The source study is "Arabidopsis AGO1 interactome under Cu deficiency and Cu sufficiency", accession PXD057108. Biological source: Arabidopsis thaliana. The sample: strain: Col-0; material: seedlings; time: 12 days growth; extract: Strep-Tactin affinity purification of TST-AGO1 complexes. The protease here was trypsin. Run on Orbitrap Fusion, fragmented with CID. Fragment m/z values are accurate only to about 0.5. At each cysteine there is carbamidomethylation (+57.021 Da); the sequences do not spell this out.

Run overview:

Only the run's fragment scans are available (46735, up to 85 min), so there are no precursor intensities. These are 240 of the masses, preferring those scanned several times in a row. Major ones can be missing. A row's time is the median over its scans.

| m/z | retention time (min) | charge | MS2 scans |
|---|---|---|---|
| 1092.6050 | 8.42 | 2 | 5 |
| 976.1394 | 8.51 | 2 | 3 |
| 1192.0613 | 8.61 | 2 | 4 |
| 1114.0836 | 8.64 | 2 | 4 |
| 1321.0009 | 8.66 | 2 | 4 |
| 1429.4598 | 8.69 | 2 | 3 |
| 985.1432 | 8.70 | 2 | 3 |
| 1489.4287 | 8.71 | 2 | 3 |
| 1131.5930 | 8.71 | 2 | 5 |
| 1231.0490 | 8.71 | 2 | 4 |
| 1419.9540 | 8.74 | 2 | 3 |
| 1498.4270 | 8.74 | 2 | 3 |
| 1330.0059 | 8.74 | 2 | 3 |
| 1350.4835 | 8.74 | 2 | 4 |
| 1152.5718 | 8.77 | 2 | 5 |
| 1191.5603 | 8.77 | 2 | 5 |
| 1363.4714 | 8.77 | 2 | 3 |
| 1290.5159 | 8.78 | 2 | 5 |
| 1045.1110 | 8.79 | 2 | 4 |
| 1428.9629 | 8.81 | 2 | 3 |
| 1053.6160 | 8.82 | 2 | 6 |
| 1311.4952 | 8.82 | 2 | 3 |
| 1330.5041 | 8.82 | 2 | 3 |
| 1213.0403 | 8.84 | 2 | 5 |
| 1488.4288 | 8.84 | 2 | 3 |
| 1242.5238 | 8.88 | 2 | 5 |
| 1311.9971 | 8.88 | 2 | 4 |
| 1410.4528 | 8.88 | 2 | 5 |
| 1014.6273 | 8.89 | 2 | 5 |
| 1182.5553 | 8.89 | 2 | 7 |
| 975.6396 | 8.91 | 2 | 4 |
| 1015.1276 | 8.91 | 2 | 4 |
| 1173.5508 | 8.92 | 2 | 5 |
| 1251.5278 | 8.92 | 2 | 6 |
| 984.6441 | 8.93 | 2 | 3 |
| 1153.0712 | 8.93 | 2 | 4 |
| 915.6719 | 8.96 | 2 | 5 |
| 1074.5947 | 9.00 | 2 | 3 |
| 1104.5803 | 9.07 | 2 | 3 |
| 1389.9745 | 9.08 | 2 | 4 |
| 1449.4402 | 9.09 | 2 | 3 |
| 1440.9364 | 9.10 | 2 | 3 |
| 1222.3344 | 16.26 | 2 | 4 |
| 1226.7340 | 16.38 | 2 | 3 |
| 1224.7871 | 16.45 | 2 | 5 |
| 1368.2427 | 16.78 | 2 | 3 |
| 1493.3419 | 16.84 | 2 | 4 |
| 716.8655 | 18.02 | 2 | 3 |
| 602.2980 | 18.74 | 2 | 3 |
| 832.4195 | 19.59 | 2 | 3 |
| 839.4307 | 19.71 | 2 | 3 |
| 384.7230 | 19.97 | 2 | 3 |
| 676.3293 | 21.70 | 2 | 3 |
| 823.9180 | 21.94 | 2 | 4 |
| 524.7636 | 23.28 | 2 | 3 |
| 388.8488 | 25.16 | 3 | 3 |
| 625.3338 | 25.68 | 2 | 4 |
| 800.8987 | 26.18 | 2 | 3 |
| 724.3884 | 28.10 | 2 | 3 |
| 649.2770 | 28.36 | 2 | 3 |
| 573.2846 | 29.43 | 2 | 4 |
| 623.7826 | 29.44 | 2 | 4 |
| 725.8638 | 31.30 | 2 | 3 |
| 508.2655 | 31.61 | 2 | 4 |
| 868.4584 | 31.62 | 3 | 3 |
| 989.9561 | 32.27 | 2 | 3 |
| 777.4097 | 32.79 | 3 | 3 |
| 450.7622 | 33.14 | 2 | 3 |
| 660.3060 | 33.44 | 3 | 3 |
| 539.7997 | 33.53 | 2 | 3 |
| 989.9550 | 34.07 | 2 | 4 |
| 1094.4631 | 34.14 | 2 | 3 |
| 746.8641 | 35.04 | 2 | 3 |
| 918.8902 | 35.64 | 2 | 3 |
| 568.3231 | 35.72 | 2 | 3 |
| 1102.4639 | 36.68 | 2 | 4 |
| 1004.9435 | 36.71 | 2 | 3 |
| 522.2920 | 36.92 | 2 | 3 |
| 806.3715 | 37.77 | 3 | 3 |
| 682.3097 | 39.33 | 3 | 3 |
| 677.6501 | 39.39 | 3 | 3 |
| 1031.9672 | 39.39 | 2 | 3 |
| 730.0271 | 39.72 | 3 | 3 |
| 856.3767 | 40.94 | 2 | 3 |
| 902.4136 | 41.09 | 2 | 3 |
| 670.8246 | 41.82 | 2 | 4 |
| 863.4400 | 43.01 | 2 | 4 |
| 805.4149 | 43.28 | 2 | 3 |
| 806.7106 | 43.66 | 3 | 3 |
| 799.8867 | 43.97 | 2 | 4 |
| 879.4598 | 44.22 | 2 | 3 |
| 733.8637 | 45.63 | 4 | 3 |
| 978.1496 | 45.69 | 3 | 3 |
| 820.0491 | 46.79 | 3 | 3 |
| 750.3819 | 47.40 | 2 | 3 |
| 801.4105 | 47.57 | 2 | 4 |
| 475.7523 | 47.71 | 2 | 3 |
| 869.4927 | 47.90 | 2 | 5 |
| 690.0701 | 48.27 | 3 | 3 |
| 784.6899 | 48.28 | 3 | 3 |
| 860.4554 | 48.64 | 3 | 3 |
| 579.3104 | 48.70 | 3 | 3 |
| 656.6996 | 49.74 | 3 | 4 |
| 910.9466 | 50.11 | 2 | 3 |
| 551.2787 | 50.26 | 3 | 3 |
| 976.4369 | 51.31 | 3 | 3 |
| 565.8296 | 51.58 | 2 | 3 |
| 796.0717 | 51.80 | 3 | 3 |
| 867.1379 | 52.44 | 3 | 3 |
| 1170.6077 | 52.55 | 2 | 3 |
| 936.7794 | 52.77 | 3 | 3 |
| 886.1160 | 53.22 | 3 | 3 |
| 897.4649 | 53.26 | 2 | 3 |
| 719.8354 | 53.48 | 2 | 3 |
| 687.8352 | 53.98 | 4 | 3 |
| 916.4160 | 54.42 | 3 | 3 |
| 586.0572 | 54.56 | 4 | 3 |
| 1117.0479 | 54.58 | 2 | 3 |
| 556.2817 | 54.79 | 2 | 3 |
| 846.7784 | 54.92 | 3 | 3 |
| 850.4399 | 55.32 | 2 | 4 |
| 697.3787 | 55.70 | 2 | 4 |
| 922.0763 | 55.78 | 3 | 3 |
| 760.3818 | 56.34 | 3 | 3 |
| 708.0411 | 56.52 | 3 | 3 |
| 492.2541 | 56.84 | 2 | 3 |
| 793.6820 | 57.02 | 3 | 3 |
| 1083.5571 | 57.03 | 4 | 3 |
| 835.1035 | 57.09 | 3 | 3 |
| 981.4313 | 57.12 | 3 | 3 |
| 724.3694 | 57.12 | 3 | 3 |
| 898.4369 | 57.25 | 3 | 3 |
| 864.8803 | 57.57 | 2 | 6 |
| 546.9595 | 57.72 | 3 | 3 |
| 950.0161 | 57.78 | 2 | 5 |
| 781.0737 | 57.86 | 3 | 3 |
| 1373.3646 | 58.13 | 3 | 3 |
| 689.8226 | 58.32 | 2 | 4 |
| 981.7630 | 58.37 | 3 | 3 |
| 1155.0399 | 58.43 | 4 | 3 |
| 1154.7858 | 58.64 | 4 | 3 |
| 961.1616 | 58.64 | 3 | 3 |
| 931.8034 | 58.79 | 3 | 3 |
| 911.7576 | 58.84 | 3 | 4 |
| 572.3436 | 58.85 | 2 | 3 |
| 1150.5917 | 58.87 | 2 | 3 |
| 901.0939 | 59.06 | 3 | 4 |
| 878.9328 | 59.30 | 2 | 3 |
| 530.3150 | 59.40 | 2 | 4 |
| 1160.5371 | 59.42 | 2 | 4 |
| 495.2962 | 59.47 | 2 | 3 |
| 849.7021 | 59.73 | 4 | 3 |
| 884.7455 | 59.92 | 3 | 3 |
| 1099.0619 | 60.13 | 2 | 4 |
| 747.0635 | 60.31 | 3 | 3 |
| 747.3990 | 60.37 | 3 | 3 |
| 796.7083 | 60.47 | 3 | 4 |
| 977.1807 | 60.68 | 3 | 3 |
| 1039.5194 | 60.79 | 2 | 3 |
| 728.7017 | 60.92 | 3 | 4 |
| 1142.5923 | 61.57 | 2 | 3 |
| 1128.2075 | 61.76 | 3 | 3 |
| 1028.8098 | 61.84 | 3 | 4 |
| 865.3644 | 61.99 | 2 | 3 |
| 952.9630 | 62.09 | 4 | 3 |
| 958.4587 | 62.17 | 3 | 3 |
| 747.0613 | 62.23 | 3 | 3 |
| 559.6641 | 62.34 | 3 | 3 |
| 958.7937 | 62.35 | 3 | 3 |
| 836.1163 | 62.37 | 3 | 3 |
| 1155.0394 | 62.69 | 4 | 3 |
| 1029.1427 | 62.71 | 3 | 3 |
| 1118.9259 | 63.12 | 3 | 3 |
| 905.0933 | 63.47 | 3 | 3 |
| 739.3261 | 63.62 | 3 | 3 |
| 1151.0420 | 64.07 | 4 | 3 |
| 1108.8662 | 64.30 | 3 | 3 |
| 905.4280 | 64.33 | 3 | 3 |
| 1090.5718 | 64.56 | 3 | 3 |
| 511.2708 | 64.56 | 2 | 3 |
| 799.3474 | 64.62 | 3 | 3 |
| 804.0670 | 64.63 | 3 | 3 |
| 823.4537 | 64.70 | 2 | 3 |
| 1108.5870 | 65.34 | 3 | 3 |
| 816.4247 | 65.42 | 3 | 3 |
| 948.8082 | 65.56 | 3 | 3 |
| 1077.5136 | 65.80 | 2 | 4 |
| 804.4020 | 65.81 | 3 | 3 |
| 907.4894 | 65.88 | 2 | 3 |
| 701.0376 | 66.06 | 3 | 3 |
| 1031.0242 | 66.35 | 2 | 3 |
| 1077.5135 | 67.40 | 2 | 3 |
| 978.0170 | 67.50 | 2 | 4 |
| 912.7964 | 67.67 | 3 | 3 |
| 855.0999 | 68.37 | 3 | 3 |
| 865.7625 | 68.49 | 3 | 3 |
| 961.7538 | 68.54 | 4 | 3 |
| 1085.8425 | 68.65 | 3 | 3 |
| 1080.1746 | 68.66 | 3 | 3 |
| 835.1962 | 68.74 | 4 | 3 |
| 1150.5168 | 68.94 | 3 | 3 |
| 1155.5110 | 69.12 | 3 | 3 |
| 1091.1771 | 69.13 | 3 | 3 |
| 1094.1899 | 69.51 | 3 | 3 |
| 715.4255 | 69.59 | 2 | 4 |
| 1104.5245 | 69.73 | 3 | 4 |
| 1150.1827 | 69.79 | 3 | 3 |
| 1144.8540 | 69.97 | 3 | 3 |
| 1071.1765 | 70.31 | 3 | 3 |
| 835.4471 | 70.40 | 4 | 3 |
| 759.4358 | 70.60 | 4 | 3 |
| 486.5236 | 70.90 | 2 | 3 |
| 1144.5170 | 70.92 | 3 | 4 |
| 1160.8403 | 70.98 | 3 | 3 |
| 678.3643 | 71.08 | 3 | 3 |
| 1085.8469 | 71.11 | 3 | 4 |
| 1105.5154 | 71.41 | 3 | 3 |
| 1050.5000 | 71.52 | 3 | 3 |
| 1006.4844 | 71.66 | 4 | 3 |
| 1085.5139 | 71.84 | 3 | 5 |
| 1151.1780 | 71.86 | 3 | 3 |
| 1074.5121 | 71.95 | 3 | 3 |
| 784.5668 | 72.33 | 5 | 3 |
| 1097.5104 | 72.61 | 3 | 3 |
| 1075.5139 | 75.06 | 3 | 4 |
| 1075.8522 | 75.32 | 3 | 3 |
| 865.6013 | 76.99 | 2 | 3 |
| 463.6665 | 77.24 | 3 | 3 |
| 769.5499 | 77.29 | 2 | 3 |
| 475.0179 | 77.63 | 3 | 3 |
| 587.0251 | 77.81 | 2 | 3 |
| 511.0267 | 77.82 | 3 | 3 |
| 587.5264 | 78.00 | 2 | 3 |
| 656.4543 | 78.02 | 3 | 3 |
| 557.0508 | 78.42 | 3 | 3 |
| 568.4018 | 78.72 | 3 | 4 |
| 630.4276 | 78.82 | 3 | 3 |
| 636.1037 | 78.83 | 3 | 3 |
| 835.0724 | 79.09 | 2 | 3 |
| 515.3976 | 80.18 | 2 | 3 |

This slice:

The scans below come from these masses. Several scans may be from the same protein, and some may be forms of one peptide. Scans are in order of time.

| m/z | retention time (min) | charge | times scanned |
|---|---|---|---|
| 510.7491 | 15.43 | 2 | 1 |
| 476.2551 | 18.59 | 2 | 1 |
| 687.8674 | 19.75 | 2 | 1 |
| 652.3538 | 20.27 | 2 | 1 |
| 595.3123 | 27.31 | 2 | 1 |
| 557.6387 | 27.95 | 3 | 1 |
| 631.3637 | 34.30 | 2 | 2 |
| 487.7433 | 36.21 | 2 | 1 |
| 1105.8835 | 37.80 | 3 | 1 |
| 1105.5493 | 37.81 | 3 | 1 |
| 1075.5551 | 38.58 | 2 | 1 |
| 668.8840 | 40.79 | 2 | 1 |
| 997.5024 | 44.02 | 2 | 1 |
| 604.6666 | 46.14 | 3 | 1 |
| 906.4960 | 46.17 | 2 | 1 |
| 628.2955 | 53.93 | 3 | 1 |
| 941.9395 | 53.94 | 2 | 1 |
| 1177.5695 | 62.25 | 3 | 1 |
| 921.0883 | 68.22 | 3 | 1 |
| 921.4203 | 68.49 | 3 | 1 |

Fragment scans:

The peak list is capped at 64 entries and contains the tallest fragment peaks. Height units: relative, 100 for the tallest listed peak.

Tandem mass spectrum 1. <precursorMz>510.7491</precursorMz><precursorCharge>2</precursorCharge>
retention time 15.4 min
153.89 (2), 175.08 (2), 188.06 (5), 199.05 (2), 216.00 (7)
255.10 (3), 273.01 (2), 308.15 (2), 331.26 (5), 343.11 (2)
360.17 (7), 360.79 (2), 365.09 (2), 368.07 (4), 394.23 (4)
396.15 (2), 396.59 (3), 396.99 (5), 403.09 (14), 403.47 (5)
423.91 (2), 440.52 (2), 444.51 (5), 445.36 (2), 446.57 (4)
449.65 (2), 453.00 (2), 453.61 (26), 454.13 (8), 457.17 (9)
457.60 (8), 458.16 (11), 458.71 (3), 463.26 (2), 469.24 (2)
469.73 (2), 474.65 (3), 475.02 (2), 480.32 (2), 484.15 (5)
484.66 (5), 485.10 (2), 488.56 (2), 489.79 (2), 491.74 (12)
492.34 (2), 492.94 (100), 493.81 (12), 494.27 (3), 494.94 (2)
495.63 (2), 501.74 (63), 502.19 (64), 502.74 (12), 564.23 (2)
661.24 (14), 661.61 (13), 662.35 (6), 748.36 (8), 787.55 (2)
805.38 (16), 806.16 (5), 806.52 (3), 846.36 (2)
Assigned peaks:
502.19 → precursor-H2O++
453.61 → y(8)++
805.38 → y(7)
661.24 → y(5)
403.09 → y(7)++
457.17 → b(5)
748.36 → y(6)
216.00 → b(2)
360.17 → b(4)
188.06 → a(2)
331.26 → y(5)++
255.10 → b(3)-H2O
175.08 → y(1)
273.01 → b(3)
564.23 → y(4)
463.26 → y(3)
ID: NTGSPTCKR
Confidence: 99%
Other contenders: none found
Source protein: Elongation factor 2 (LOS1, Q9ASR1)

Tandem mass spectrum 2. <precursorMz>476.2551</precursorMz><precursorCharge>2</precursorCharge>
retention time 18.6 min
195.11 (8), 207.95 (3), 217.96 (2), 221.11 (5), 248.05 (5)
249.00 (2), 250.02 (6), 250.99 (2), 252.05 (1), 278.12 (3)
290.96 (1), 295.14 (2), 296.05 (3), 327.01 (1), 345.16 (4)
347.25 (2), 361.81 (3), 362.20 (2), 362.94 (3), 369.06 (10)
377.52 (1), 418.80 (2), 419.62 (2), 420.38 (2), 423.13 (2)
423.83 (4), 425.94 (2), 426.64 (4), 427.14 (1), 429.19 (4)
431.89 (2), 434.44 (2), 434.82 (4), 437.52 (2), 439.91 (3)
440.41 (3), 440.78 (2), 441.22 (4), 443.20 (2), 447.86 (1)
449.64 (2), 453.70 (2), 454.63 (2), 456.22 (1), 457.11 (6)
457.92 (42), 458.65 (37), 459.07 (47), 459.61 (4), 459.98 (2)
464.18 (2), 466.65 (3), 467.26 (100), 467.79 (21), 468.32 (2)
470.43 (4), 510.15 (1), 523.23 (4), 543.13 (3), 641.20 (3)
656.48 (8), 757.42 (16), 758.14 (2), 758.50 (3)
Assigned peaks:
467.26 → precursor-H2O++
757.42 → y(7)
195.11 → b(2)
523.23 → b(5)
429.19 → y(4)
278.12 → b(3)-H2O
296.05 → b(3)
ID: GHTLNPGQK
Confidence: 55%
Other contenders: none found
Source protein: Probable NADH dehydrogenase [ubiquinone] 1 alpha subcomplex subunit 12 (At3g03100, Q9M9M9), if the peptide is right

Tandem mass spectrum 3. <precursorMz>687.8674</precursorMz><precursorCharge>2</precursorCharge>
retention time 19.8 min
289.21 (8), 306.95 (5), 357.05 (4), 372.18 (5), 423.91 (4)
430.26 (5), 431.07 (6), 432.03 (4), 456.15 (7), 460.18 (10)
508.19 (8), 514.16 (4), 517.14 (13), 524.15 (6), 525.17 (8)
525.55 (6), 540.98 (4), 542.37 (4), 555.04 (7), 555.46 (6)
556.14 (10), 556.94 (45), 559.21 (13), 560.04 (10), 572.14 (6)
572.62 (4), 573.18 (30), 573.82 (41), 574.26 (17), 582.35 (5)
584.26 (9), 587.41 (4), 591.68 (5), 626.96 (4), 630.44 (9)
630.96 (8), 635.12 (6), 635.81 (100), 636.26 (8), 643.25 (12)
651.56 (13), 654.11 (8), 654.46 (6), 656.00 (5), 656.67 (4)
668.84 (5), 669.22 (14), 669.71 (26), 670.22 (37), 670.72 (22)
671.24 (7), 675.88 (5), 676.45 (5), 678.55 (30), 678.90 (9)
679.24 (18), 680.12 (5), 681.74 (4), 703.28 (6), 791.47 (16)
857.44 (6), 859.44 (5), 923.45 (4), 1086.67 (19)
Assigned peaks:
678.55 → precursor-H2O++
1086.67 → b(9)
791.47 → y(6)
517.14 → y(4)
460.18 → y(7)++
584.26 → b(5)
636.26 → y(5)-H2O
289.21 → y(2)
456.15 → b(4)
703.28 → b(6)-H2O
654.46 → y(5)
ID: VLQDKHHIDNR
Confidence: 98%
Other contenders: none found
Source protein: Putative RNA-binding protein (RBGD2, O22791)

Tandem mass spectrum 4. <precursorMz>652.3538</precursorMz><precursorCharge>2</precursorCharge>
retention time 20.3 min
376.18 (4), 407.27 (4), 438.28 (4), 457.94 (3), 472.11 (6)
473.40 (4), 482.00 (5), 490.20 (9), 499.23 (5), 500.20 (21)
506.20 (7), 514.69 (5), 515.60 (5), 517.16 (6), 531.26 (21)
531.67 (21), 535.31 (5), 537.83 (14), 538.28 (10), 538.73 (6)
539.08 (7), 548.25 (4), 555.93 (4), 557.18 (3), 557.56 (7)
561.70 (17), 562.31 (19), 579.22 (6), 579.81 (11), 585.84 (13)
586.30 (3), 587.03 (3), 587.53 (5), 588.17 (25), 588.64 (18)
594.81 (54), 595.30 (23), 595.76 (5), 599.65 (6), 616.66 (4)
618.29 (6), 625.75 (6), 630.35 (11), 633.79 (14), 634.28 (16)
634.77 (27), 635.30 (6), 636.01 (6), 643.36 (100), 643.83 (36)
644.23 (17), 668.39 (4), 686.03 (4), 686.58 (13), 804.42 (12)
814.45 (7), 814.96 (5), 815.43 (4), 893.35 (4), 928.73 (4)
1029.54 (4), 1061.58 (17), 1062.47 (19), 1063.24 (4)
Assigned peaks:
643.36 → precursor-H2O++
594.81 → y(10)++
500.20 → b(4)
804.42 → y(7)
490.20 → y(4)
814.45 → b(7)
618.29 → y(5)
376.18 → y(3)
1029.54 → b(9)
668.39 → b(6)-H2O
ID: DRIDSVKNTQK
Confidence: 98%
Other contenders: none found
Source protein: ATP synthase gamma chain 1, chloroplastic (ATPC1, Q01908)

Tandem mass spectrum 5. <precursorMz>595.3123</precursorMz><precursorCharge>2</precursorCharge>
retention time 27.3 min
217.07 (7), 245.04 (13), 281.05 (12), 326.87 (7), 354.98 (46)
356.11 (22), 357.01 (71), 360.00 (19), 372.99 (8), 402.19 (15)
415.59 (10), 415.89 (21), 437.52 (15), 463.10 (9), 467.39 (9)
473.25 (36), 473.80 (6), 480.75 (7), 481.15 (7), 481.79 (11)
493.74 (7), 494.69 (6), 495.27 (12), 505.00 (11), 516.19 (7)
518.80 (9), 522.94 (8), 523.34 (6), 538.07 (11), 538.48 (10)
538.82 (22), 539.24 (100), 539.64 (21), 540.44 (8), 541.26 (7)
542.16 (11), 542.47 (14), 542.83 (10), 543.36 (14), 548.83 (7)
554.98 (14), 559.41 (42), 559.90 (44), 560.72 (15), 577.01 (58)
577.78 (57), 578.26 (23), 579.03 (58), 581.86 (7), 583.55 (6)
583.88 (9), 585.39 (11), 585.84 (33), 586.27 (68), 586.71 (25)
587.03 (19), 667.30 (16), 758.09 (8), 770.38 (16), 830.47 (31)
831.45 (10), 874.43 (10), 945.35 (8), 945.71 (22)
Assigned peaks:
539.24 → y(4)
586.27 → precursor-H2O++
473.25 → y(7)++
830.47 → y(6)
538.82 → y(8)++
415.89 → y(6)++
360.00 → b(3)
770.38 → b(6)-H2O
667.30 → y(5)
402.19 → y(3)
245.04 → b(2)
831.45 → y(6) 13C
945.35 → y(7)
217.07 → a(2)
523.34 → b(4)
ID: IMDYKHNIR
Confidence: 99%
Other contenders: none found
Source protein: Elongation factor 2 (LOS1, Q9ASR1)

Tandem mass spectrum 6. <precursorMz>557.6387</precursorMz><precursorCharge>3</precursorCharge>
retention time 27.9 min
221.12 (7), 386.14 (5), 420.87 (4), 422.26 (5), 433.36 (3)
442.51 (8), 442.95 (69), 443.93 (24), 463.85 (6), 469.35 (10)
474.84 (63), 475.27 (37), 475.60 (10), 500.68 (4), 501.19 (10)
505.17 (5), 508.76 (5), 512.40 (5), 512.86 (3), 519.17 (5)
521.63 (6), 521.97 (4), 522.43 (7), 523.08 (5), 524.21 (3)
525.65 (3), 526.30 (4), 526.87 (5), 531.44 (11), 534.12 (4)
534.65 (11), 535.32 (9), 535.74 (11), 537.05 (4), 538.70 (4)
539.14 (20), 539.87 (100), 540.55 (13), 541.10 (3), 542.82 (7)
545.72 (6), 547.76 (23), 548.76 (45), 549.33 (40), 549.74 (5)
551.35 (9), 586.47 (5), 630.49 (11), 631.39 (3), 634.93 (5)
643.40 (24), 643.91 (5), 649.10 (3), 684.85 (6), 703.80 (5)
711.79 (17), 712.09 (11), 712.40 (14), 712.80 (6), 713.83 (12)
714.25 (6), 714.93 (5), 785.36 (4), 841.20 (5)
Assigned peaks:
475.27 → y(12)+++
643.40 → y(11)++
711.79 → y(12)++
531.44 → y(4)
630.49 → y(5)
501.19 → b(4)
386.14 → b(3)
631.39 → y(5) 13C
ID: TFHDLNGKQVEVKR
Confidence: 90%
Other contenders: none found
Source protein: Putative RNA-binding protein (RBGD2, O22791)

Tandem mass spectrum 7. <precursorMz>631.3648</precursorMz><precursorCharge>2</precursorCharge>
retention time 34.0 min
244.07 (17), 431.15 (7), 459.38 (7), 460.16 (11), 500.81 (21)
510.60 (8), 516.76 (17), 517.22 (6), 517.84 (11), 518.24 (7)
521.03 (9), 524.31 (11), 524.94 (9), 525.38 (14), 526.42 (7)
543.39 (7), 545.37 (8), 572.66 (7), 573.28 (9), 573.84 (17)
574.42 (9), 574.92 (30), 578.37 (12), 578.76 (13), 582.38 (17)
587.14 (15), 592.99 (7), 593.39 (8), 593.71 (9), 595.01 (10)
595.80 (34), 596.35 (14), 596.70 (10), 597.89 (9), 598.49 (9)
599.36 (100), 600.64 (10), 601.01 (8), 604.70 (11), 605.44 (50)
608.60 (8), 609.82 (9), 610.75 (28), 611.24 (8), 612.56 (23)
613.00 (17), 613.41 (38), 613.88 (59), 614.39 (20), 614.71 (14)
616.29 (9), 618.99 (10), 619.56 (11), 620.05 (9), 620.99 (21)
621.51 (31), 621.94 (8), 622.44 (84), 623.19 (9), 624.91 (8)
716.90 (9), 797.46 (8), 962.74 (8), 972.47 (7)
Assigned peaks:
622.44 → precursor-H2O++
574.92 → y(11)++
524.31 → y(10)++
459.38 → y(5)
ID: ITEAM[Oxidation]KLVAAAK
Confidence: 90%
Other contenders: none found
Source protein: ATP synthase gamma chain 1, chloroplastic (ATPC1, Q01908)

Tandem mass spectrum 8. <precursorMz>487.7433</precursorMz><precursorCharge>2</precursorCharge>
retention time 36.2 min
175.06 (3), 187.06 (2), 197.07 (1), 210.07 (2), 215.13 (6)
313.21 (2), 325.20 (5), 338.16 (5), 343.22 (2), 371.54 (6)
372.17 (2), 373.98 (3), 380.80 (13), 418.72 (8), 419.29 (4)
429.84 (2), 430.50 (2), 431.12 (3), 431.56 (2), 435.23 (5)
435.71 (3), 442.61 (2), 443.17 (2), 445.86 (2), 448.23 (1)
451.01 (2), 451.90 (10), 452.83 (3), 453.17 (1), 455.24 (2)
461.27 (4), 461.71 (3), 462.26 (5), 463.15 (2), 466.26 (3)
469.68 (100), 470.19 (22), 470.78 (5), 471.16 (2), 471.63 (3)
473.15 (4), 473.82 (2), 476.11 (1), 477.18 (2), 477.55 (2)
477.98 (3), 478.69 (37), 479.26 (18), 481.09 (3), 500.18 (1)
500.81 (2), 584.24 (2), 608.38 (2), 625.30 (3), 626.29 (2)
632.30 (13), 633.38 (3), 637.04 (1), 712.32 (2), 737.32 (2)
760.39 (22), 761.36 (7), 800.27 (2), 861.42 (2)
Assigned peaks:
478.69 → precursor-H2O++
760.39 → y(5)
632.30 → y(4)
380.80 → y(5)++
761.36 → y(5) 13C
215.13 → b(2)
325.20 → b(3)-H2O
338.16 → y(2)
633.38 → y(4) 13C
175.06 → y(1)
187.06 → a(2)
343.22 → b(3)
861.42 → y(6)
ID: LTQYMYR
Confidence: 99%
Other contenders: none found
Source protein: Transcriptional corepressor SEUSS (SEU, Q8W234)

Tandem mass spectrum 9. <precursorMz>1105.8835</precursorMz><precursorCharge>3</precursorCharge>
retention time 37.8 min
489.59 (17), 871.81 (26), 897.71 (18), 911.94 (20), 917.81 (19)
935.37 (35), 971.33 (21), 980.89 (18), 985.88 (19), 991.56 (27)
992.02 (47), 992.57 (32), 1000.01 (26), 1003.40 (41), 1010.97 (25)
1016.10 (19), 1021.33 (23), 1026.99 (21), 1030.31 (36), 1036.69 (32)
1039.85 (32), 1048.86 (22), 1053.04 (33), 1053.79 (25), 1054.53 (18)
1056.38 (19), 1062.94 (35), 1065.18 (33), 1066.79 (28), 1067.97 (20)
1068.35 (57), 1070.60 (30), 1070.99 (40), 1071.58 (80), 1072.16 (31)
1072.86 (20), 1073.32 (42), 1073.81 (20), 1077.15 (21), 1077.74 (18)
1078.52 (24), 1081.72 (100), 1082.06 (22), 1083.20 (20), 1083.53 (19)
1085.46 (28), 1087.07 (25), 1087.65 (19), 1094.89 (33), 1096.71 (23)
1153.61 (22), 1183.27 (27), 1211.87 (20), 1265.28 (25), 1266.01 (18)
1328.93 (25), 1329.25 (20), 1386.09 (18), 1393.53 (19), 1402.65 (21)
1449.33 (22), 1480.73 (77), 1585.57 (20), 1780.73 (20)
Assigned peaks:
1081.72 → y(19)++
1071.58 → y(9)
1480.73 → y(27)++
1068.35 → y(30)+++
1087.07 → y(31)+++
1265.28 → b(26)++
1153.61 → b(13)
1402.65 → y(25)++
1780.73 → y(15)
1329.25 → b(27)++
1585.57 → b(31)++
1211.87 → y(21)++
1393.53 → b(28)++ or y(25)-H2O++
1054.53 → b(22)++ or y(9)-NH3
ID: GGGLAGVGPVKMEPGQ[Deamidated]VSNDQQHGQVQQQQQK
Confidence: 25%
Other contenders: GGGLAGVGPVKMEPGQVSNDQQHGQVQQQQQK at M+1 (confidence 25%); GGGLAGVGPVKMEPGQVSN[Deamidated]DQQHGQVQQQQQK (confidence 10%); GGGLAGVGPVKMEPGQVSNDQQ[Deamidated]HGQVQQQQQK (confidence 5%)
Source protein: Transcriptional corepressor SEUSS (SEU, Q8W234), if the peptide is right

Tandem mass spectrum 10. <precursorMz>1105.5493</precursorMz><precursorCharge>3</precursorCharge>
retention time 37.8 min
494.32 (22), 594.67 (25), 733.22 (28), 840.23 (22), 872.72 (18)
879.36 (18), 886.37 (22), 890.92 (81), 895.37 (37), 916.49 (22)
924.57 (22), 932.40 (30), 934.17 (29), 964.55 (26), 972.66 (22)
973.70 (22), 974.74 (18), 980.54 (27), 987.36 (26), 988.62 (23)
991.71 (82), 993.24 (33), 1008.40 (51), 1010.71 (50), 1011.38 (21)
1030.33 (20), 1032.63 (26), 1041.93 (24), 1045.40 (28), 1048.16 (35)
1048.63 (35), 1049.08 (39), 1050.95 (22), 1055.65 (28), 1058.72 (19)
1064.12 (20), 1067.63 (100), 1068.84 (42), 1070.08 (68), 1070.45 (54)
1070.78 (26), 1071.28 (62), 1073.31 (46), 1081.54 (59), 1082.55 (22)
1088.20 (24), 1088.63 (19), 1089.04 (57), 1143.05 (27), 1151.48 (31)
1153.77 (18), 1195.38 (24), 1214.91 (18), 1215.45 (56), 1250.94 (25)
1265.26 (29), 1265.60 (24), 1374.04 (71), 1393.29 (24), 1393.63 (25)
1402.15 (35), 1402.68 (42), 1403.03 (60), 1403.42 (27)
Assigned peaks:
1067.63 → y(30)+++
890.92 → y(15)++
1374.04 → y(24)++
1081.54 → y(19)++
1215.45 → b(25)++
1402.68 → y(25)++
1048.63 → y(29)+++
1151.48 → b(24)++
987.36 → y(27)+++
494.32 → b(7)-H2O
886.37 → y(7) or b(27)+++
1153.77 → b(13)
ID: GGGLAGVGPVKMEPGQVSNDQQHGQVQQQQQK
Confidence: 90%
Other contenders: none found
Source protein: Transcriptional corepressor SEUSS (SEU, Q8W234)

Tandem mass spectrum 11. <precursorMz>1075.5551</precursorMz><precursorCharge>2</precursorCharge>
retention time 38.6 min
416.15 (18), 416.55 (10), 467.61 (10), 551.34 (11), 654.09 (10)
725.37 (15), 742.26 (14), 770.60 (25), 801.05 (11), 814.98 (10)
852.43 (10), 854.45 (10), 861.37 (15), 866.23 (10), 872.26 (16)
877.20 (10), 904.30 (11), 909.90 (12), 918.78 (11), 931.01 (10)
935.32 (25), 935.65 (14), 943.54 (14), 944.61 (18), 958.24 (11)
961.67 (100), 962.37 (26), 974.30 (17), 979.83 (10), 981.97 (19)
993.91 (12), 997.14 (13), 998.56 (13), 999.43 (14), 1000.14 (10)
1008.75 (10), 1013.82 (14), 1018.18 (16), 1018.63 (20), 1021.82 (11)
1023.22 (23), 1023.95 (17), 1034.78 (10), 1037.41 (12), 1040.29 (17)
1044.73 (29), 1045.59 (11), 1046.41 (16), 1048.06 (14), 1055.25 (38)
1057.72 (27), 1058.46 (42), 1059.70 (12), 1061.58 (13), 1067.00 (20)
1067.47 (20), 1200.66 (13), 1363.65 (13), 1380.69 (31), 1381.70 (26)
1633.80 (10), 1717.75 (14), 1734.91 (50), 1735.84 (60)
Assigned peaks:
1735.84 → b(18) 13C
1734.91 → b(18)
1380.69 → y(13)
1381.70 → y(13) 13C
770.60 → b(8)
416.15 → y(3)
1717.75 → b(18)-NH3
1363.65 → y(13)-NH3
918.78 → y(18)++
1633.80 → y(16)-H2O
ID: RTGPSSALPGPSPQQASDQLR
Confidence: 90%
Other contenders: none found
Source protein: Transcriptional corepressor SEUSS (SEU, Q8W234)

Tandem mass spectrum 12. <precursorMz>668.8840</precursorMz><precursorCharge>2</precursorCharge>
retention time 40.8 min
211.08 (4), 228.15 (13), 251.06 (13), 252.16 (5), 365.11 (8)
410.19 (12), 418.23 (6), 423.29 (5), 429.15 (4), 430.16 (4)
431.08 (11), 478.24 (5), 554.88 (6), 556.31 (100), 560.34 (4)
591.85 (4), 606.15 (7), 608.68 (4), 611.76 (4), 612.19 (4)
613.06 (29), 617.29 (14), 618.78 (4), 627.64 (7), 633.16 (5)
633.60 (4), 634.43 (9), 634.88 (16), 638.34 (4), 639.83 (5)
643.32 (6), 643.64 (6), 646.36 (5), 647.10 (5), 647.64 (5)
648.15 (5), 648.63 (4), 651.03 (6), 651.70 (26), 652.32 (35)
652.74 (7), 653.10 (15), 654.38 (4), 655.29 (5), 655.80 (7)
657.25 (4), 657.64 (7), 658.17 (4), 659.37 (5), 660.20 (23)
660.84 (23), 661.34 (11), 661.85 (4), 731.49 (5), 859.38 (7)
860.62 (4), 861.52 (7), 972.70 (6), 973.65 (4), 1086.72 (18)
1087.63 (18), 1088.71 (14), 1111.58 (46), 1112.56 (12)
Assigned peaks:
660.84 → precursor-NH3++
1086.72 → y(11)
251.06 → b(2)
365.11 → b(3)
606.15 → b(6)
859.38 → y(9)
418.23 → y(4)
478.24 → b(4)
731.49 → y(7)
ID: IHNIGATLVGVDK
Confidence: 90%
Other contenders: none found
Source protein: Probable NADH dehydrogenase [ubiquinone] 1 alpha subcomplex subunit 12 (At3g03100, Q9M9M9)

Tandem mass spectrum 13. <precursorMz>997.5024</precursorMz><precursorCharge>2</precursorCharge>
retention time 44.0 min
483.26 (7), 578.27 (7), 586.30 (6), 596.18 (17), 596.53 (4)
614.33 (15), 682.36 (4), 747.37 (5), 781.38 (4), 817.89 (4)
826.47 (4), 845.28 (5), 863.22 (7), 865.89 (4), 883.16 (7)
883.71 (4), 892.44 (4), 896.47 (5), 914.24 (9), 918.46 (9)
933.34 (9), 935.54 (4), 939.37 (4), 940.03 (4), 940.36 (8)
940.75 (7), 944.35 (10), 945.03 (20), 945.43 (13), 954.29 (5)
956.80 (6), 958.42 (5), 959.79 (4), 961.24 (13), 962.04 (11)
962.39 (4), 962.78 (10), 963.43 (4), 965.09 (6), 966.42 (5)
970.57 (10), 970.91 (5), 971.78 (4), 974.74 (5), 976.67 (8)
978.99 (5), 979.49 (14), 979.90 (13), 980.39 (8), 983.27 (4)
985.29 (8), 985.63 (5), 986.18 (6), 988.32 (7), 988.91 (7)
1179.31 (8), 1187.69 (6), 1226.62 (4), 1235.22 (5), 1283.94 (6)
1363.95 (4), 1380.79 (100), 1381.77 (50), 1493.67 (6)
Against scan 11, the neutral mass is about 156.11 Da lighter. The peaks in common include scan 11's y(13) and y(18)++. Moved by the same mass: that scan's b(8) to 614.33 (b(7) here).
Assigned peaks:
1380.79 → y(13)
1381.77 → y(13) 13C
596.18 → b(7)-H2O
614.33 → b(7)
945.43 → y(8)
918.46 → y(18)++
483.26 → b(6)-H2O
586.30 → a(7)
1493.67 → y(14)
747.37 → y(14)++
826.47 → y(16)++
1226.62 → y(11)
ID: TGPSSALPGPSPQQASDQLR
Confidence: 90%
Other contenders: none found
Source protein: Transcriptional corepressor SEUSS (SEU, Q8W234)

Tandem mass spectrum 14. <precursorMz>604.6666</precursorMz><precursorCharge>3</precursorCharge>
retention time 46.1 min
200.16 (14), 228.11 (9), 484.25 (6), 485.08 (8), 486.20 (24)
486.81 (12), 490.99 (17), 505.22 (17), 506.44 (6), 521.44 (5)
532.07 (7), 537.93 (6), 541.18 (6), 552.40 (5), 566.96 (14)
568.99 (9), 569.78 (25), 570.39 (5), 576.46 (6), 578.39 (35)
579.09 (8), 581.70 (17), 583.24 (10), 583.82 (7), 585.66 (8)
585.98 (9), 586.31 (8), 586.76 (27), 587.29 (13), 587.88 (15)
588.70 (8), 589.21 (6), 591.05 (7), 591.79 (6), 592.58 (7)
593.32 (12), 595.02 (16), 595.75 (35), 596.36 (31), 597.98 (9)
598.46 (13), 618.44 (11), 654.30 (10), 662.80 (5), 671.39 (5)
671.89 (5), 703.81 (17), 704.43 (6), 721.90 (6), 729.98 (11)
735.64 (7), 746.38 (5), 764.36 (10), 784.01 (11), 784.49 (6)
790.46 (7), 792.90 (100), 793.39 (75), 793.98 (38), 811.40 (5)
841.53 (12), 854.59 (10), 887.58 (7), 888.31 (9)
Assigned peaks:
792.90 → y(14)++
486.20 → y(8)++
505.22 → y(4)
566.96 → y(15)+++
200.16 → a(2)
841.53 → b(8)
618.44 → y(5)
764.36 → y(13)++
654.30 → b(12)++
228.11 → b(2)
597.98 → b(11)++
746.38 → y(6)
671.39 → y(11)++
ID: NLGSVKLEPQQIQAMR
Confidence: 90%
Other contenders: none found
Source protein: Transcriptional corepressor SEUSS (SEU, Q8W234)

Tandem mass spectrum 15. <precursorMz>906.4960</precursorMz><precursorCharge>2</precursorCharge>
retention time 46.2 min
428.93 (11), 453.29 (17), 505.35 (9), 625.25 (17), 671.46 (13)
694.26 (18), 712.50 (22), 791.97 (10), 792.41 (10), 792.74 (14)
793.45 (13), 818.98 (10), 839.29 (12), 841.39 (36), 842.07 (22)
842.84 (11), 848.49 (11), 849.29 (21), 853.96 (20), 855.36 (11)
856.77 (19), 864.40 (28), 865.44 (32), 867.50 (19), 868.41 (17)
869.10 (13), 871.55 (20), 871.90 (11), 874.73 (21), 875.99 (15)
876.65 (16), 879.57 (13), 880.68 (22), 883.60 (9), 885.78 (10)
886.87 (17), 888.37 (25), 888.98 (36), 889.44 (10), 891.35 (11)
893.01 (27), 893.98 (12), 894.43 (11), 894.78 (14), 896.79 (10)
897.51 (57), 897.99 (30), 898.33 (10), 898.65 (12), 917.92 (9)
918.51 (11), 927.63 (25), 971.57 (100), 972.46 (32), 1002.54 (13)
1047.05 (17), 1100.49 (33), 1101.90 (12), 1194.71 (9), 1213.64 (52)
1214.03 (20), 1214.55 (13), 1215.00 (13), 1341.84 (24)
Same neutral mass as scan 14, at another charge and at about the same time. Shared peaks include scan 14's b(8), y(4) and y(11)++.
Assigned peaks:
971.57 → y(8)
897.51 → precursor-H2O++
1213.64 → y(10)
841.39 → b(8)
1100.49 → y(9)
972.46 → y(8) 13C
1341.84 → y(11)
712.50 → b(7)
453.29 → b(5)-H2O
671.46 → y(11)++
505.35 → y(4)
1194.71 → b(11)
ID: NLGSVKLEPQQIQAMR
Confidence: 99%
Other contenders: none found
Source protein: Transcriptional corepressor SEUSS (SEU, Q8W234)

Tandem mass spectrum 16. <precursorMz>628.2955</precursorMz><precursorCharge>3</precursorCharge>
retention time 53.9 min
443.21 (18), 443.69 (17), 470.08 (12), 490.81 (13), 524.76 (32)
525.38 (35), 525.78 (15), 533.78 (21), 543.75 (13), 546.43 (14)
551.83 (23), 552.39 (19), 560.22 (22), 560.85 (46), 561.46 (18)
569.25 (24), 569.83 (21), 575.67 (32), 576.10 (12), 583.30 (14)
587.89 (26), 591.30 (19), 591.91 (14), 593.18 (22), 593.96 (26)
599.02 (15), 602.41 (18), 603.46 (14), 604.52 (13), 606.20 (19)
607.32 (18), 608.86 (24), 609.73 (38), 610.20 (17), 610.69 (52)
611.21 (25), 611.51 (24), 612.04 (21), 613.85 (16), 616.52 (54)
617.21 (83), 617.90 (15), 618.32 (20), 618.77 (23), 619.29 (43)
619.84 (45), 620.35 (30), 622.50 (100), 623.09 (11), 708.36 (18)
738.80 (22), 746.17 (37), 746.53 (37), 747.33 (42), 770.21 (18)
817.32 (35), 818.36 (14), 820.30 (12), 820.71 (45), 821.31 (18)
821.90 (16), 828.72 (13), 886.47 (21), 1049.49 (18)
Assigned peaks:
622.50 → precursor-H2O+++
617.21 → y(4)
746.17 → y(5)
817.32 → y(6)
569.25 → b(10)++
533.78 → b(9)++
818.36 → y(6) 13C
490.81 → y(7)++
470.08 → y(3)
ID: QVVKDFADYAEFCYK
Confidence: 99%
Other contenders: none found
Source protein: Beta-glucosidase 44 (BGLU44, Q9LV33)

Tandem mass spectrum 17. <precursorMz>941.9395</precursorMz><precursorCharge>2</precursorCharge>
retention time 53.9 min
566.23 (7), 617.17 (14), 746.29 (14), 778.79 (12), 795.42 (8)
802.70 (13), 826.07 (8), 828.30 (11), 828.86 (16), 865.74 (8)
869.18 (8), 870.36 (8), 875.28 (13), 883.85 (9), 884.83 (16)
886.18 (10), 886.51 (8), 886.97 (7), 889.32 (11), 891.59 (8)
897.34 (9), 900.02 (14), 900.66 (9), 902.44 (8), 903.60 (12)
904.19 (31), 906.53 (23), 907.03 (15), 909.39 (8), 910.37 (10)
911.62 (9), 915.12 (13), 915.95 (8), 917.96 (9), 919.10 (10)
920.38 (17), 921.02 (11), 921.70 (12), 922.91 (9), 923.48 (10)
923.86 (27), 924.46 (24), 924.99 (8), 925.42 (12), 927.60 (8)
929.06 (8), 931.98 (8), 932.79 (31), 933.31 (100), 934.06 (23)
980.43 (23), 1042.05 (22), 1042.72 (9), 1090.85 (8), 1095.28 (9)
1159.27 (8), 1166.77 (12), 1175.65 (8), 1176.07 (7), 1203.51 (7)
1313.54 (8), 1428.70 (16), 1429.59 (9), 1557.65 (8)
Assigned peaks:
933.31 → precursor-H2O++
980.43 → y(7)
1428.70 → y(11)
617.17 → y(4)
746.29 → y(5)
1166.77 → y(9)
903.60 → b(8)
1429.59 → y(11) 13C
1313.54 → y(10)
886.51 → b(8)-NH3
ID: QVVKDFADYAEFCYK
Confidence: 99%
Other contenders: none found
Source protein: Beta-glucosidase 44 (BGLU44, Q9LV33)

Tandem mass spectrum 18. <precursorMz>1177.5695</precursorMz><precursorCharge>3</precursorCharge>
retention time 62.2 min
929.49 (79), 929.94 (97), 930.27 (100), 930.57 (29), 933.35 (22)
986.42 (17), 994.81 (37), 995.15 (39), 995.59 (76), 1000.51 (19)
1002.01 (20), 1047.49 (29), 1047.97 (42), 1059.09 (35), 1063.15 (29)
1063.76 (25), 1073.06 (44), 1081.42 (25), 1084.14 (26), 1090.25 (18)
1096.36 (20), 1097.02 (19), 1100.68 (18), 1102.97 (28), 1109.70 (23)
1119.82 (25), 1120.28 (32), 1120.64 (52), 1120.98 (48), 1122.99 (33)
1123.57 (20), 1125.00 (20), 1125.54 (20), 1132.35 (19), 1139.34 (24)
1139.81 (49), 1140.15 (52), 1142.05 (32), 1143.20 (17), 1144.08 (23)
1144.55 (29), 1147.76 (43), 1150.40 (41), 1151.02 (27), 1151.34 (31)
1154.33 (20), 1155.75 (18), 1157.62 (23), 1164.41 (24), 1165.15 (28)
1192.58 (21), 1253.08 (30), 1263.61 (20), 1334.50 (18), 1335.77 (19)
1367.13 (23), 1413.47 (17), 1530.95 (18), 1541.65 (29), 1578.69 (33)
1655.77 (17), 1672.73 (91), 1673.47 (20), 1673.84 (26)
Assigned peaks:
929.94 → y(16)++
1672.73 → b(13)
995.15 → y(17)++
1059.09 → y(18)++
1253.08 → y(21)++
1541.65 → b(12)
1047.49 → y(8)-NH3
933.35 → y(7)
1192.58 → y(9)
1263.61 → y(10)
1655.77 → b(13)-NH3
ID: QQQQQQQQQFLQMPGQSPQAQMNIFQQQR at M+1
Confidence: 85%
Other contenders: none found
Source protein: Transcriptional corepressor SEUSS (SEU, Q8W234)

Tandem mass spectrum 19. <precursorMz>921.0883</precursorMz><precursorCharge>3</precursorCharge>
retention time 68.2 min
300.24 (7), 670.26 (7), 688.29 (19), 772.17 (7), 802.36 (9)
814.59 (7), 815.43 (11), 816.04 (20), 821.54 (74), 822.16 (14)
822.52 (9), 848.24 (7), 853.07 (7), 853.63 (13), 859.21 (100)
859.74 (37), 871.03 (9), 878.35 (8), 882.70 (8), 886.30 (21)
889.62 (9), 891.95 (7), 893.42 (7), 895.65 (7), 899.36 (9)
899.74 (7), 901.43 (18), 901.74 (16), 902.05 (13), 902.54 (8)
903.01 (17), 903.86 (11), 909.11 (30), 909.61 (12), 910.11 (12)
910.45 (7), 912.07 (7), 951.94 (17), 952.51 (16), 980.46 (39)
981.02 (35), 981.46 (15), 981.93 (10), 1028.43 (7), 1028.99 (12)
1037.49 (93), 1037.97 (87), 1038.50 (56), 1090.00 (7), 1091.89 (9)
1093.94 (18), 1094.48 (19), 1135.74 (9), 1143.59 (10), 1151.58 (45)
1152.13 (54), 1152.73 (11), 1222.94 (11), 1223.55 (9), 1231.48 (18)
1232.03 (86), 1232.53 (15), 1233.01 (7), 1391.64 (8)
Assigned peaks:
859.21 → b(8) or y(22)+++
1037.49 → y(18)++
1232.03 → y(21)++
821.54 → y(14)++ or y(21)+++
1151.58 → y(20)++
980.46 → y(17)++
1094.48 → y(19)++
688.29 → b(6)
901.43 → y(15)++
951.94 → y(16)++
802.36 → b(7)
670.26 → b(6)-H2O
300.24 → b(3)
1028.43 → y(18)-H2O++
772.17 → y(13)++
ID: GEICDINGTCVDAAEDEFFRLTTK
Confidence: 90%
Other contenders: none found
Source protein: ATP synthase gamma chain 1, chloroplastic (ATPC1, Q01908)

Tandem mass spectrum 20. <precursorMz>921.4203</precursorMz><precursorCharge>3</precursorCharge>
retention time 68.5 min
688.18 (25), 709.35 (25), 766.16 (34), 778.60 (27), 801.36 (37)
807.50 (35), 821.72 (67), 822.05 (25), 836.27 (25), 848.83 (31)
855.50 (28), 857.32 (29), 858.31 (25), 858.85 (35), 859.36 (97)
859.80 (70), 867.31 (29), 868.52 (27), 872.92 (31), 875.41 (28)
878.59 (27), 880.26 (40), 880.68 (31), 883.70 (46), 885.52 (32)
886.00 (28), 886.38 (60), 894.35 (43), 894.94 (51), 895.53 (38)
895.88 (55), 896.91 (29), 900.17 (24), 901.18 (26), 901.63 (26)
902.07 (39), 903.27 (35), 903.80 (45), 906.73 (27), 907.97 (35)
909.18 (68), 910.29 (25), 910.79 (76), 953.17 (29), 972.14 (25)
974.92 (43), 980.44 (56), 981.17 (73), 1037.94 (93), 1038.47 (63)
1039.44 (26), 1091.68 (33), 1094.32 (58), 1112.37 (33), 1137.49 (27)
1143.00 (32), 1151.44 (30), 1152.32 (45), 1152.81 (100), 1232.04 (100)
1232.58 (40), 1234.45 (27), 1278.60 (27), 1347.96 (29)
Assigned peaks:
1232.04 → y(21)++
1037.94 → y(18)++
821.72 → y(14)++ or y(21)+++
980.44 → y(17)++
1152.32 → y(20)++
901.63 → y(15)++
688.18 → b(6)
ID: GEICDIN[Deamidated]GTCVDAAEDEFFRLTTK
Confidence: 25%
Other contenders: GEICDINGTCVDAAEDEFFRLTTK at M+1 (confidence 10%)
Source protein: ATP synthase gamma chain 1, chloroplastic (ATPC1, Q01908), if the peptide is right

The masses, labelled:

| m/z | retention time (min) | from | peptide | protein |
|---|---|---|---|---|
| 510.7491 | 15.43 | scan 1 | NTGSPTCKR | LOS1 |
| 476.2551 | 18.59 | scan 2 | GHTLNPGQK (uncertain) | At3g03100, if the peptide is right |
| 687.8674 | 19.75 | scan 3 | VLQDKHHIDNR | RBGD2 |
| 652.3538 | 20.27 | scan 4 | DRIDSVKNTQK | ATPC1 |
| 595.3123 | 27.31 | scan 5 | IMDYKHNIR | LOS1 |
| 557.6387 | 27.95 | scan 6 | TFHDLNGKQVEVKR | RBGD2 |
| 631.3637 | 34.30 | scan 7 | ITEAM[Oxidation]KLVAAAK | ATPC1 |
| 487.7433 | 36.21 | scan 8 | LTQYMYR | SEU |
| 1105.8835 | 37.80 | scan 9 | GGGLAGVGPVKMEPGQ[Deamidated]VSNDQQHGQVQQQQQK (only a guess) | SEU, if the peptide is right |
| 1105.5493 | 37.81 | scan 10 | GGGLAGVGPVKMEPGQVSNDQQHGQVQQQQQK | SEU |
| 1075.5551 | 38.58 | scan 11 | RTGPSSALPGPSPQQASDQLR | SEU |
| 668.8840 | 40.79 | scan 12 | IHNIGATLVGVDK | At3g03100 |
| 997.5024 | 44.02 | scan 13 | TGPSSALPGPSPQQASDQLR | SEU |
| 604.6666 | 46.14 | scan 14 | NLGSVKLEPQQIQAMR | SEU |
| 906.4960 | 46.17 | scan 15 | NLGSVKLEPQQIQAMR | SEU |
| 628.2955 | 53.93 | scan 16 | QVVKDFADYAEFCYK | BGLU44 |
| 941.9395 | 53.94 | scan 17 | QVVKDFADYAEFCYK | BGLU44 |
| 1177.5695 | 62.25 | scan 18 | QQQQQQQQQFLQMPGQSPQAQMNIFQQQR at M+1 | SEU |
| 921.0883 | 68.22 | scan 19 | GEICDINGTCVDAAEDEFFRLTTK | ATPC1 |
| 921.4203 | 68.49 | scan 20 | GEICDIN[Deamidated]GTCVDAAEDEFFRLTTK (only a guess) | ATPC1, if the peptide is right |

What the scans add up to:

- Scans 1 and 5: 2 peptides of Elongation factor 2 (LOS1, Q9ASR1). These scans cover residues 12-20 and 261-269 of its 843 residues.
- Scans 3 and 6: 2 peptides of Putative RNA-binding protein (RBGD2, O22791). These scans cover residues 63-73 and 171-184 of its 404 residues.
- Scans 4, 7 and 19: 3 peptides of ATP synthase gamma chain 1, chloroplastic (ATPC1, Q01908). These scans cover residues 58-80 and 246-269 of its 373 residues. Scan 20 may belong here too.
- Scans 8, 10, 11, 13, 14, 15 and 18: 6 peptides of Transcriptional corepressor SEUSS (SEU, Q8W234). These scans cover residues 160-191, 195-210, 234-262, 310-316 and 569-589 of its 877 residues. Scan 9 may belong here too.